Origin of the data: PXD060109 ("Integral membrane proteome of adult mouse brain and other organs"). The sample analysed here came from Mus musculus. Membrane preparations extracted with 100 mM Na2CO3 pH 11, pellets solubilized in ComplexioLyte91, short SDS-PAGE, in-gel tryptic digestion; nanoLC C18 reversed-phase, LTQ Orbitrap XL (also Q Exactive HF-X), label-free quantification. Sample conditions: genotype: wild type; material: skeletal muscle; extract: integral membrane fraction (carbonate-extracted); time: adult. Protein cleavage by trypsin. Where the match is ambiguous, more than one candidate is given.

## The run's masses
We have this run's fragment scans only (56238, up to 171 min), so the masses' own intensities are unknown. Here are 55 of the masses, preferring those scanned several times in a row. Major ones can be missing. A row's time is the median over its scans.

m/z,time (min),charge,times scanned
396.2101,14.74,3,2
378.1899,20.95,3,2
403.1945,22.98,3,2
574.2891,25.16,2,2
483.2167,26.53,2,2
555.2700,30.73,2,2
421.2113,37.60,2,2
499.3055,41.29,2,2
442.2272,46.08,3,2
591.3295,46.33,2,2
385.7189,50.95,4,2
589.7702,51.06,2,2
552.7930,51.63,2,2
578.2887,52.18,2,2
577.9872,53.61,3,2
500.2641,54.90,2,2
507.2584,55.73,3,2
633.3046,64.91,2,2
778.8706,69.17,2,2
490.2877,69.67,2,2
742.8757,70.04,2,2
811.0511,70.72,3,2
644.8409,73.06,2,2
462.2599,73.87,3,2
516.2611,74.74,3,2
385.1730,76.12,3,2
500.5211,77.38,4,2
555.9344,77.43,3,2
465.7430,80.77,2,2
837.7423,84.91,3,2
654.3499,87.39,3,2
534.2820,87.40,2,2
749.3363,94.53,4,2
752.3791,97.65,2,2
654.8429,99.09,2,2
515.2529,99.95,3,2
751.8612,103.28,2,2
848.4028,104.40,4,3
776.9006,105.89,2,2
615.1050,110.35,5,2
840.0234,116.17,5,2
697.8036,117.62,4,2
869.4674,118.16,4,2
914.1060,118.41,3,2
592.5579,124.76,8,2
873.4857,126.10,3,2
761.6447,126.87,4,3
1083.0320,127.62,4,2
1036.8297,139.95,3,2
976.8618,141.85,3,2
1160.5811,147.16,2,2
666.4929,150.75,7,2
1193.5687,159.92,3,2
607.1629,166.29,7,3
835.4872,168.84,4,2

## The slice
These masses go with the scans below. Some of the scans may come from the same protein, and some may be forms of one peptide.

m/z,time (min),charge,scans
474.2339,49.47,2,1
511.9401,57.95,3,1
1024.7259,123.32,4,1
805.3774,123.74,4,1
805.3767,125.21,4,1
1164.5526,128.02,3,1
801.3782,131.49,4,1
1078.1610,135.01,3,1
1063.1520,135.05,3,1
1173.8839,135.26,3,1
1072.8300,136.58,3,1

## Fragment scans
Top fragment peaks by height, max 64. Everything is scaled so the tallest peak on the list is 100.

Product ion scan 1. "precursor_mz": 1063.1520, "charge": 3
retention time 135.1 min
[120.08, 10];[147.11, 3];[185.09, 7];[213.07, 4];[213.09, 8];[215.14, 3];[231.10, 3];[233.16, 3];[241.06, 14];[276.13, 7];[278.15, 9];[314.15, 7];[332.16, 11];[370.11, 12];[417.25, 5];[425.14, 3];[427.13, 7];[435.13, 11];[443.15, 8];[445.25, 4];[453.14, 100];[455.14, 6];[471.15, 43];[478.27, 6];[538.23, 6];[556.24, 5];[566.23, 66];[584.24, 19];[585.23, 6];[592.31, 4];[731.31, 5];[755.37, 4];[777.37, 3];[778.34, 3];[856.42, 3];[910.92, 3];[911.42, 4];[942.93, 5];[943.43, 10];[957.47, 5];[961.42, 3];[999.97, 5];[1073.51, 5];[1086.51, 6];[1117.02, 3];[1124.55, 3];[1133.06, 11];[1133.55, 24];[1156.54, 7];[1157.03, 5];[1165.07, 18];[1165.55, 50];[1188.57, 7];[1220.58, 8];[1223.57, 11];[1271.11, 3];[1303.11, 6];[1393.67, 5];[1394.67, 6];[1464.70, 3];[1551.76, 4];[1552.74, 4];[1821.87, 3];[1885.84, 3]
First choice: C[Pyro-carbamidomethyl]PETLFQPSFIGM[Oxidation]ESAGIHETTYNSIMK [moderate]
From: Actin, alpha cardiac muscle 1 (Actc1, P68033) (or a close relative), if the peptide is right
Ion assignments: 120.08 imm F, 147.11 y1, 185.09 internal PS, 213.09 internal ET-H2O, 215.14 internal TL, 231.10 internal ET, 241.06 b2, 276.13 internal FQ, 278.15 y2, 314.15 internal PSF-H2O, 332.16 internal PSF, 370.11 b3, 445.25 internal PSFI, 453.14 b4-H2O, 471.15 b4, 478.27 y4, 556.24 a5, 566.23 b5-H2O, 584.24 b5, 592.31 y5, 731.31 b6, 755.37 y6, 856.42 y7, 942.93 y17²⁺, 943.43 y17²⁺ 13C, 957.47 y8, 1086.51 y9, 1156.54 y21-NH3²⁺, 1223.57 y10, 1393.67 y12, 1394.67 y12 13C, 1464.70 y13

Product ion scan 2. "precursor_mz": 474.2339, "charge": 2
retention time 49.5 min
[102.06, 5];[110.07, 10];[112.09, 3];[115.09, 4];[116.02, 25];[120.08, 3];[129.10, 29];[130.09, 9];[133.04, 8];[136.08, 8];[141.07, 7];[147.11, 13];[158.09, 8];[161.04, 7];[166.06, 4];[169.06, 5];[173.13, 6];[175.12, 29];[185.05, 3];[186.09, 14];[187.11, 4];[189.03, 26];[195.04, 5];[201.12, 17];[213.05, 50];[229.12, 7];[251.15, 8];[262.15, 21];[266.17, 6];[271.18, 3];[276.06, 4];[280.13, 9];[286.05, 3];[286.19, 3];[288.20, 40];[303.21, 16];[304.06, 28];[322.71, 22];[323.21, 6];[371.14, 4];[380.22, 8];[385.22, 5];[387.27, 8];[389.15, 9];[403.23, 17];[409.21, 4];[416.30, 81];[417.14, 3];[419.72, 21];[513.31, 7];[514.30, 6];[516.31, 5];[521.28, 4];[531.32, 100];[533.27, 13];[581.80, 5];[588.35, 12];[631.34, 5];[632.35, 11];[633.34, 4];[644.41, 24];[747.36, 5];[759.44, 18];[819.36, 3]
First choice: [Formyl]-C[Carbamidomethyl]DIDIRK [high]
From: Actin, alpha cardiac muscle 1 (Actc1, P68033) (or a close relative)
Ion assignments: 112.09 imm R-NH3, 129.10 y1-H2O, 130.09 y1-NH3, 133.04 imm C(cam), 147.11 y1, 161.04 a1, 189.03 b1, 201.12 internal DI-CO, 229.12 internal DI, 266.17 y4²⁺, 276.06 a2, 286.05 b2-H2O, 286.19 y2-NH3, 303.21 y2, 304.06 b2, 322.71 y5²⁺, 380.22 y6²⁺, 385.22 internal DIR, 389.15 a3, 416.30 y3, 417.14 b3, 513.31 y4-H2O, 514.30 y4-NH3, 531.32 y4, 644.41 y5, 759.44 y6

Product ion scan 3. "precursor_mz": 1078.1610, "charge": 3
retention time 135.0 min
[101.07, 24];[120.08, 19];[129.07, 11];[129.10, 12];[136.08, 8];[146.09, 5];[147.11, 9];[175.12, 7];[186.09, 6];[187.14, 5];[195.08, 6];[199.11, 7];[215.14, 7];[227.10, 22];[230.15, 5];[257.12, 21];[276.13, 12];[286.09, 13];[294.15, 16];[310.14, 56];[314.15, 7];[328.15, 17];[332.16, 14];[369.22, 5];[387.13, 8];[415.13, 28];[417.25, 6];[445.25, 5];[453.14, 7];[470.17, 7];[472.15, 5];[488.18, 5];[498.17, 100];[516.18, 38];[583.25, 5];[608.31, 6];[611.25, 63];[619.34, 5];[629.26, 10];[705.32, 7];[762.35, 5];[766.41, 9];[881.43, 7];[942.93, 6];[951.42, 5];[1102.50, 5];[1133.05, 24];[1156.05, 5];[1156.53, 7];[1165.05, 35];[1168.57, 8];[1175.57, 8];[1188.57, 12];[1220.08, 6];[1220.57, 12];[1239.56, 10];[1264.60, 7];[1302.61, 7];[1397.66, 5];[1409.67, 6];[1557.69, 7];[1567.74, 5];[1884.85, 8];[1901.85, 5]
First choice: [Formyl]-C[Carbamidomethyl]PETLFQPSFIGMESAGIHETTYNSIM[Oxidation]K [low]
From: Actin, alpha cardiac muscle 1 (Actc1, P68033) (or a close relative), if the peptide is right
Ion assignments: 101.07 imm Q, 120.08 imm F, 129.07 internal AG, 129.10 y1-H2O, 136.08 imm Y, 147.11 y1, 187.14 internal TL-CO, 199.11 internal PE-CO, 215.14 internal TL, 227.10 internal PE, 230.15 y2-CH4SO, 276.13 internal FQ, 286.09 b2, 294.15 y2, 310.14 internal PET-H2O, 328.15 internal PET, 332.16 internal PSF, 387.13 a3, 415.13 b3, 445.25 internal PSFI, 488.18 a4, 498.17 b4-H2O, 516.18 b4, 608.31 y5, 611.25 b5-H2O, 629.26 b5, 942.93 y17²⁺, 1102.50 y9, 1133.05 y21-CH4SO²⁺, 1156.05 y21-H2O²⁺, 1156.53 y21-NH3²⁺, 1165.05 y21²⁺, 1175.57 y10-CH4SO, 1220.08 y22-H2O²⁺, 1220.57 y22-NH3²⁺, 1239.56 y10, 1302.61 y23²⁺, 1409.67 y12, 1567.74 y14, 1884.85 y17

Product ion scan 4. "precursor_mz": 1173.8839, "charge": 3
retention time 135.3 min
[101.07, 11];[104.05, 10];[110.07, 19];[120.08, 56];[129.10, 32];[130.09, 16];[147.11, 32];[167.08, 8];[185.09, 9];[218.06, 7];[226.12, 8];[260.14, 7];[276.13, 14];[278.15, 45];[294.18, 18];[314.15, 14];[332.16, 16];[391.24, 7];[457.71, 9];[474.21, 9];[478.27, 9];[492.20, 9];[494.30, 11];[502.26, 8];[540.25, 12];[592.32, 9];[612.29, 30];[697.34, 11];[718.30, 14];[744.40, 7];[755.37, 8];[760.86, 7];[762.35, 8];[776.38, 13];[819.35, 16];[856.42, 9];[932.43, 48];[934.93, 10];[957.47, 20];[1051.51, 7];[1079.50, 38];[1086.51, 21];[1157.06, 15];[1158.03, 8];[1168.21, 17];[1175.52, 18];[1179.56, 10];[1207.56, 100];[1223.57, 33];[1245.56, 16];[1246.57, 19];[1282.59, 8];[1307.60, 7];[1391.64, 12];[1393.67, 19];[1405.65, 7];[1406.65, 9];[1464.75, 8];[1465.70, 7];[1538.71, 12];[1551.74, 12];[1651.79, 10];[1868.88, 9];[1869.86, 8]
First choice: [Formyl]-FRC[Carbamidomethyl]PETLFQPSFIGMESAGIHETTYNSIMK [high]
From: Actin, alpha cardiac muscle 1 (Actc1, P68033) (or a close relative)
Ion assignments: 101.07 imm Q, 104.05 imm M, 110.07 imm H, 120.08 imm F, 129.10 y1-H2O, 130.09 y1-NH3, 147.11 y1, 167.08 internal PS-H2O, 185.09 internal PS, 226.12 internal QP, 260.14 y2-H2O, 276.13 internal FQ, 278.15 y2, 332.16 internal SIM, 391.24 y3, 457.71 b7-H2O²⁺, 478.27 y4, 492.20 b3, 502.26 internal PSFIG, 540.25 b8²⁺, 592.32 y5, 612.29 y10²⁺, 697.34 y12²⁺, 718.30 b5, 755.37 y6, 760.86 b12-H2O²⁺, 776.38 y14²⁺, 819.35 b6, 856.42 y7, 932.43 b7, 934.93 y17²⁺, 957.47 y8, 1051.51 a8, 1079.50 b8, 1086.51 y9, 1157.06 y21²⁺, 1168.21 prec-NH3³⁺, 1179.56 a9, 1207.56 b9, 1223.57 y10, 1391.64 b11, 1393.67 y12, 1538.71 b12, 1551.74 y14, 1651.79 b13

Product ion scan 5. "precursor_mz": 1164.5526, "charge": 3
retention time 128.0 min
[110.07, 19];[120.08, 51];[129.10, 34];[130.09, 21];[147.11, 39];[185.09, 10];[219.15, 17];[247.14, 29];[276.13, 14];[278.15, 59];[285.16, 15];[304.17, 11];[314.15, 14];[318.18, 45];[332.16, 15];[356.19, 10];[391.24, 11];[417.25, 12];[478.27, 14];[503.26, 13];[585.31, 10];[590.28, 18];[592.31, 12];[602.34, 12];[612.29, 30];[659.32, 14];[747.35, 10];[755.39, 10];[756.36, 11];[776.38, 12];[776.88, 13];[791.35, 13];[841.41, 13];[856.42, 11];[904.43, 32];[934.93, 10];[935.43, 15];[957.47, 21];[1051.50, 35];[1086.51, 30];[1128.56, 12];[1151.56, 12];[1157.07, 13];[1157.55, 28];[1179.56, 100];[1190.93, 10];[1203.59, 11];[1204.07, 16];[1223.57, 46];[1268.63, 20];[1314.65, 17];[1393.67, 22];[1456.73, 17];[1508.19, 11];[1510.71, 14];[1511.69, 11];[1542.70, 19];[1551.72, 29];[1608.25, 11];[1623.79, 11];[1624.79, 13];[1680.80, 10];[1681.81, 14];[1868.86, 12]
Against scan 4, this peptide measures about 27.99 Da lighter. Shared peaks include scan 4's y8, y9, y10, y10²⁺, y12, y14, y14²⁺ and y17²⁺. Shifted by that mass: that scan's b6 to 791.35, b7 to 904.43, b8 to 1051.50, b9 to 1179.56, b12 to 1510.71.
First choice: FRC[Carbamidomethyl]PETLFQPSFIGMESAGIHETTYNSIMK [very high]
From: Actin, alpha cardiac muscle 1 (Actc1, P68033) (or a close relative)
Ion assignments: 110.07 imm H, 120.08 imm F, 129.10 y1-H2O, 130.09 y1-NH3, 147.11 y1, 185.09 internal PS, 276.13 internal FQ, 278.15 y2, 304.17 b2, 314.15 internal PSF-H2O, 318.18 internal FIG, 332.16 internal PSF, 391.24 y3, 478.27 y4, 590.28 b9²⁺, 592.31 y5, 612.29 y10²⁺, 747.35 b12-NH3²⁺, 755.39 y6, 776.38 y14²⁺, 776.88 y14²⁺ 13C, 791.35 b6, 856.42 y7, 904.43 b7, 934.93 y17²⁺, 935.43 y17²⁺ 13C, 957.47 y8, 1051.50 b8, 1086.51 y9, 1151.56 a9, 1179.56 b9, 1203.59 b21²⁺, 1223.57 y10, 1393.67 y12, 1510.71 b12, 1542.70 b27-NH3²⁺, 1551.72 y14, 1623.79 b13, 1624.79 b13 13C, 1680.80 b14, 1681.81 b14 13C, 1868.86 y17

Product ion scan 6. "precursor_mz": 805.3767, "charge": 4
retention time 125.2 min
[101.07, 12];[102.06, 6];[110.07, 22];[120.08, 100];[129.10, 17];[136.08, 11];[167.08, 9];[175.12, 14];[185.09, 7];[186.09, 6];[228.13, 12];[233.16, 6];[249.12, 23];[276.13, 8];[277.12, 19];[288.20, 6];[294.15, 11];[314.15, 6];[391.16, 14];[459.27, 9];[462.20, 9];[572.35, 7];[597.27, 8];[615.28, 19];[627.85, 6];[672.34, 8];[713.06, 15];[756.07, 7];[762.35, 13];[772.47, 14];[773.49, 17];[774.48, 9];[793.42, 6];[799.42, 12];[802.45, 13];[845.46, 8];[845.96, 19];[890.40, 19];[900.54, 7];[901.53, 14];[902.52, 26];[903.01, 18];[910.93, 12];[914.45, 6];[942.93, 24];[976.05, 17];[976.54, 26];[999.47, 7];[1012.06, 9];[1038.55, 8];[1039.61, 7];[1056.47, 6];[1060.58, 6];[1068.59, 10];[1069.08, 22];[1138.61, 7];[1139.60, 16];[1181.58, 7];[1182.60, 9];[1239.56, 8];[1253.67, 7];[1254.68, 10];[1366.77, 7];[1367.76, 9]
First choice: C[Carbamidomethyl]PE[Methyl]TLFQPSFIGMESAGIHETTYNSIM[Oxidation]K [very low]
From: Actin, alpha cardiac muscle 1 (Actc1, P68033) (or a close relative), if the peptide is right
Ion assignments: 101.07 imm Q, 102.06 imm E, 110.07 imm H, 120.08 imm F, 129.10 y1-H2O, 136.08 imm Y, 294.15 y2, 462.20 internal NSIM[Oxidation], 597.27 b5-H2O, 615.28 b5, 762.35 b6, 890.40 b7, 910.93 y17-CH4SO²⁺, 942.93 y17²⁺, 999.47 y18²⁺, 1056.47 b9-H2O, 1239.56 y10

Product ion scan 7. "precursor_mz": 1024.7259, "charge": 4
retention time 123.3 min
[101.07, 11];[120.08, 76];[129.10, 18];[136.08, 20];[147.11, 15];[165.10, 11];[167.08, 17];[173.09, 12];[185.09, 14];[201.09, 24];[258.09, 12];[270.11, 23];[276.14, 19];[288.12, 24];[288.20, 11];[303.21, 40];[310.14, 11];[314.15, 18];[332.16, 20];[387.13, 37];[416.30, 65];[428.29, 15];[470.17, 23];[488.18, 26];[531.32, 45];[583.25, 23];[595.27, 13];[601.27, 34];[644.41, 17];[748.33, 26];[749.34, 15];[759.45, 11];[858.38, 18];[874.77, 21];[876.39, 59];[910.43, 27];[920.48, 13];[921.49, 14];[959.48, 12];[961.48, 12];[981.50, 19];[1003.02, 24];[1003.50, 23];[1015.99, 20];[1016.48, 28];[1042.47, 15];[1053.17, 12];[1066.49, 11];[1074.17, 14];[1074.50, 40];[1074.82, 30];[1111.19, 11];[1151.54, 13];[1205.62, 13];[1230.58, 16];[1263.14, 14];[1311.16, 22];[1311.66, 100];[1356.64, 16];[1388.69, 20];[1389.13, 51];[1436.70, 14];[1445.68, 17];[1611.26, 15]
First choice: C[Carbamidomethyl]PETLFQPSFIGMESAGIHETTYNSIM[Oxidation]KC[Trioxidation]DIDIRK [very low]; alternatively C[Carbamidomethyl]PETLFQPSFIGM[Oxidation]ESAGIHETTYNSIMKC[Trioxidation]DIDIRK [very low]
The site of the modification is ambiguous.
From: Actin, alpha cardiac muscle 1 (Actc1, P68033) (or a close relative), if the peptide is right
Ion assignments (best match): 101.07 imm Q, 120.08 imm F, 129.10 y1-H2O, 136.08 imm Y, 147.11 y1, 167.08 internal PS-H2O, 185.09 internal PS, 258.09 b2, 270.11 internal ESA-H2O, 276.14 internal FQ, 288.12 internal ESA, 303.21 y2, 314.15 internal PSF-H2O, 332.16 internal PSF, 387.13 b3, 416.30 y3, 470.17 b4-H2O, 488.18 b4, 531.32 y4, 583.25 b5-H2O, 601.27 b5, 644.41 y5, 748.33 b6, 759.45 y6, 858.38 b7-H2O, 876.39 b7, 910.43 y7, 1042.47 b9-H2O, 1074.17 y28³⁺, 1074.50 y28³⁺ 13C

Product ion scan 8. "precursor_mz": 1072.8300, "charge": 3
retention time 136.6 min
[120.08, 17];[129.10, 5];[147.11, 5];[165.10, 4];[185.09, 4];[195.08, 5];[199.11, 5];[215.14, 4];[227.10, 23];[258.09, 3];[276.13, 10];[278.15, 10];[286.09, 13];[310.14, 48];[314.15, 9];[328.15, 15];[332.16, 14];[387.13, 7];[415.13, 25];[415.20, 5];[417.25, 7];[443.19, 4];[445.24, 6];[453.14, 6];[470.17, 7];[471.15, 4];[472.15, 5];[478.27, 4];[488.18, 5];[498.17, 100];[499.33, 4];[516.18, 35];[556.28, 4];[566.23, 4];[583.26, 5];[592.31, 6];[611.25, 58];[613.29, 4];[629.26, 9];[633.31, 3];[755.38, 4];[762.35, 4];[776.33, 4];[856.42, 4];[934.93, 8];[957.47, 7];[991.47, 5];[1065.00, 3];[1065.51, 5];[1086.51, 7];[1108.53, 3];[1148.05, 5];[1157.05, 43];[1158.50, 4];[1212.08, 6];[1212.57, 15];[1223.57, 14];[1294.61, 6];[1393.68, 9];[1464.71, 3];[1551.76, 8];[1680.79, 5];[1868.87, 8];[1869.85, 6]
Compared with scan 4, this peptide measures about 303.16 Da lighter. The peaks in common include that scan's y7, y8, y9, y10, y12, y14, y17²⁺ and y21²⁺. Shifted by that mass: scan 4's b5 to 415.13 (b3 here), b6 to 516.18 (b4 here), b7 to 629.26 (b5 here), b8 to 776.33 (b6 here).
First choice: [Formyl]-C[Carbamidomethyl]PETLFQPSFIGMESAGIHETTYNSIMK [high]
From: Actin, alpha cardiac muscle 1 (Actc1, P68033) (or a close relative)
Ion assignments: 120.08 imm F, 129.10 y1-H2O, 147.11 y1, 185.09 internal PS, 199.11 internal PE-CO, 215.14 internal TL, 227.10 internal PE, 258.09 a2, 276.13 internal FQ, 278.15 y2, 286.09 b2, 310.14 internal PET-H2O, 314.15 internal PSF-H2O, 328.15 internal PET, 332.16 internal PSF, 387.13 a3, 415.13 b3, 445.24 internal PSFI, 478.27 y4, 488.18 a4, 498.17 b4-H2O, 516.18 b4, 592.31 y5, 611.25 b5-H2O, 629.26 b5, 633.31 internal PSFIGM, 755.38 y6, 776.33 b6, 856.42 y7, 934.93 y17²⁺, 957.47 y8, 991.47 y18²⁺, 1065.00 y19²⁺, 1065.51 y19²⁺ 13C, 1086.51 y9, 1108.53 y20²⁺, 1148.05 y21-H2O²⁺, 1157.05 y21²⁺, 1212.08 y22-H2O²⁺, 1212.57 y22-NH3²⁺, 1223.57 y10, 1294.61 y23²⁺, 1393.68 y12, 1464.71 y13, 1551.76 y14, 1680.79 y15

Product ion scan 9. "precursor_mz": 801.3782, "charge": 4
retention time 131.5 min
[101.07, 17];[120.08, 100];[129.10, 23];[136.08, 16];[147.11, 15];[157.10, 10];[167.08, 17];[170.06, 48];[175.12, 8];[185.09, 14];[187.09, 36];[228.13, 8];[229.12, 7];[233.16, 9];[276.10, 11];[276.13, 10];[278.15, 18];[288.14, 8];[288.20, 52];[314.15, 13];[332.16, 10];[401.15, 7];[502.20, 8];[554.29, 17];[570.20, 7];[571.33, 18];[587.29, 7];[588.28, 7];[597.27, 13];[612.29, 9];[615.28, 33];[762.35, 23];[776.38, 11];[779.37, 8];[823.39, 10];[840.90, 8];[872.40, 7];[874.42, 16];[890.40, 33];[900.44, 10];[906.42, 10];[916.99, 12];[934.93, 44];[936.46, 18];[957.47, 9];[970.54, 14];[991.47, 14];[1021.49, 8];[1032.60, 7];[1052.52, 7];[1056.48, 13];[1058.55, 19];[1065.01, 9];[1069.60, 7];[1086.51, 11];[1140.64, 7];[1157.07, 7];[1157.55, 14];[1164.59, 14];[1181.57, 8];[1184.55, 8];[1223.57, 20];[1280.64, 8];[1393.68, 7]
Against scan 8, this peptide measures about 13.98 Da lighter. Shared peaks include scan 8's y2, y8, y9, y10, y12, y17²⁺, y18²⁺ and y19²⁺. Moved by the same mass: scan 8's b3 to 401.15, b4 to 502.20, b5 to 615.28, b6 to 762.35.
First choice: C[Propionamide]PETLFQPSFIGMESAGIHETTYNSIMK [moderate]
From: Actin, alpha cardiac muscle 1 (Actc1, P68033) (or a close relative), if the peptide is right
Ion assignments: 101.07 imm Q, 120.08 imm F, 129.10 y1-H2O, 136.08 imm Y, 147.11 y1, 157.10 internal PS-CO, 167.08 internal PS-H2O, 185.09 internal PS, 276.13 internal FQ, 278.15 y2, 314.15 internal PSF-H2O, 332.16 internal PSF, 401.15 b3, 502.20 b4, 587.29 a5, 597.27 b5-H2O, 612.29 y10²⁺, 615.28 b5, 762.35 b6, 776.38 y14²⁺, 840.90 y15²⁺, 872.40 b7-H2O, 890.40 b7, 906.42 y16²⁺, 934.93 y17²⁺, 957.47 y8, 991.47 y18²⁺, 1056.48 b9-H2O, 1065.01 y19²⁺, 1086.51 y9, 1223.57 y10, 1393.68 y12

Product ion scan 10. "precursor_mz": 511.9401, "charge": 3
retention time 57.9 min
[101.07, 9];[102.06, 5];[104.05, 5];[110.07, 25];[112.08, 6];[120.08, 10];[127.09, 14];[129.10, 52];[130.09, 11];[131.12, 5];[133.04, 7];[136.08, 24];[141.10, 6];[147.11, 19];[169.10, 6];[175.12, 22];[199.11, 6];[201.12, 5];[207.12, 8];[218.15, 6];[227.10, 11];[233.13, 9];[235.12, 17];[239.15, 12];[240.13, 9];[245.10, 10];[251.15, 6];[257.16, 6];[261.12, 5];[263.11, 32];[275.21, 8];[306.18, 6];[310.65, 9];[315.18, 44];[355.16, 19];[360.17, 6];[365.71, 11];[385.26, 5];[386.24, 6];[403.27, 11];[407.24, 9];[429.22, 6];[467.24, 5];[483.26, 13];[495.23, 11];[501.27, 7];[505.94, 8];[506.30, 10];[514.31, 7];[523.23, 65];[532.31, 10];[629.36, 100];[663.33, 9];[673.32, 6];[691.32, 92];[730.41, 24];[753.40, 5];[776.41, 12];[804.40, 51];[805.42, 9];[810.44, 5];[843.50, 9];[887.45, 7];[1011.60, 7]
First choice: [Formyl]-PHPYPALTPEQKK [high]
From: Fructose-bisphosphate aldolase A (Aldoa, P05064)
Ion assignments: 101.07 imm Q, 102.06 imm E, 110.07 imm H, 129.10 y1-H2O, 130.09 y1-NH3, 136.08 imm Y, 141.10 internal PA-CO, 147.11 y1, 169.10 internal PA, 199.11 internal TP, 227.10 internal PE, 233.13 internal PY-CO, 235.12 a2, 245.10 b2-H2O, 257.16 internal QK, 261.12 internal PY, 263.11 b2, 275.21 y2, 306.18 y5-H2O²⁺, 310.65 b5²⁺, 315.18 y5²⁺, 355.16 internal PEQ, 360.17 b3, 365.71 y6²⁺, 385.26 y3-H2O, 386.24 y3-NH3, 403.27 y3, 483.26 internal PEQK, 495.23 a4, 505.94 prec-H2O³⁺, 506.30 y9²⁺, 514.31 y4-H2O, 523.23 b4, 532.31 y4, 629.36 y5, 673.32 b6-H2O, 691.32 b6, 730.41 y6, 776.41 a7, 804.40 b7, 843.50 y7, 887.45 b8-H2O, 1011.60 y9

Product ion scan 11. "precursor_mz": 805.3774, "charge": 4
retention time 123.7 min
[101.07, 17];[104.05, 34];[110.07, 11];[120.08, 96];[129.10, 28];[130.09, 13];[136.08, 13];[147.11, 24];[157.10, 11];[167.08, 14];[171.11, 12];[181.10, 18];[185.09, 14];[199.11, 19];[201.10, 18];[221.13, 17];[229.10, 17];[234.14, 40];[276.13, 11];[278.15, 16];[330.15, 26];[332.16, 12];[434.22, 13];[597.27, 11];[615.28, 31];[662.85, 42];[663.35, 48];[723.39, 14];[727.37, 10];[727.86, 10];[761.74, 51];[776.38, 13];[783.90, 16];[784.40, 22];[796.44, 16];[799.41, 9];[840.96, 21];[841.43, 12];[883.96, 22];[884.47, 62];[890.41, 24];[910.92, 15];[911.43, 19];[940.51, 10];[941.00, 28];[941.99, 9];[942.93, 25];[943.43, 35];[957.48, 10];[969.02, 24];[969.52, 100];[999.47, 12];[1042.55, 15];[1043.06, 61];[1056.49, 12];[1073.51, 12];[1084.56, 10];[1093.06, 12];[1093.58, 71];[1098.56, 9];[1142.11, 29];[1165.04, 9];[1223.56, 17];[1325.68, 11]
First choice: C[Carbamidomethyl]PE[Methyl]TLFQPSFIGM[Oxidation]ESAGIHETTYNSIMK [very low]
From: Actin, alpha cardiac muscle 1 (Actc1, P68033) (or a close relative), if the peptide is right
Ion assignments: 101.07 imm Q, 104.05 imm M, 110.07 imm H, 120.08 imm F, 129.10 y1-H2O, 130.09 y1-NH3, 136.08 imm Y, 147.11 y1, 278.15 y2, 332.16 internal PSF, 597.27 b5-H2O, 615.28 b5, 776.38 y14²⁺, 890.41 b7, 910.92 y17-CH4SO²⁺, 911.43 y17-CH4SO²⁺ 13C, 942.93 y17²⁺, 943.43 y17²⁺ 13C, 957.48 y8, 999.47 y18²⁺, 1056.49 b9-H2O, 1165.04 y21²⁺, 1223.56 y10

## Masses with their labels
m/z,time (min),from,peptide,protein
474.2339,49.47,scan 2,[Formyl]-C[Carbamidomethyl]DIDIRK,Actc1 (or a close relative)
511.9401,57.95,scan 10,[Formyl]-PHPYPALTPEQKK,Aldoa
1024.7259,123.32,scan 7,C[Carbamidomethyl]PETLFQPSFIGMESAGIHETTYNSIM[Oxidation]KC[Trioxidation]DIDIRK (only a guess),"Actc1 (or a close relative), if the peptide is right"
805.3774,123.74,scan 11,C[Carbamidomethyl]PE[Methyl]TLFQPSFIGM[Oxidation]ESAGIHETTYNSIMK (only a guess),"Actc1 (or a close relative), if the peptide is right"
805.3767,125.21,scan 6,C[Carbamidomethyl]PE[Methyl]TLFQPSFIGMESAGIHETTYNSIM[Oxidation]K (only a guess),"Actc1 (or a close relative), if the peptide is right"
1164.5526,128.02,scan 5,FRC[Carbamidomethyl]PETLFQPSFIGMESAGIHETTYNSIMK,Actc1 (or a close relative)
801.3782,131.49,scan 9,C[Propionamide]PETLFQPSFIGMESAGIHETTYNSIMK (uncertain),"Actc1 (or a close relative), if the peptide is right"
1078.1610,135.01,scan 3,[Formyl]-C[Carbamidomethyl]PETLFQPSFIGMESAGIHETTYNSIM[Oxidation]K (only a guess),"Actc1 (or a close relative), if the peptide is right"
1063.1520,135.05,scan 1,C[Pyro-carbamidomethyl]PETLFQPSFIGM[Oxidation]ESAGIHETTYNSIMK (uncertain),"Actc1 (or a close relative), if the peptide is right"
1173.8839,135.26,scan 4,[Formyl]-FRC[Carbamidomethyl]PETLFQPSFIGMESAGIHETTYNSIMK,Actc1 (or a close relative)
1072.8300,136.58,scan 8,[Formyl]-C[Carbamidomethyl]PETLFQPSFIGMESAGIHETTYNSIMK,Actc1 (or a close relative)

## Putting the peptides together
- Scans 2, 4, 5 and 8: 3 peptides of Actin, alpha cardiac muscle 1 (Actc1, P68033). These scans cover residues 257-293 of its 377 residues. Each could also come from a close relative. Scans 1, 3, 6, 7, 9 and 11 may belong here too.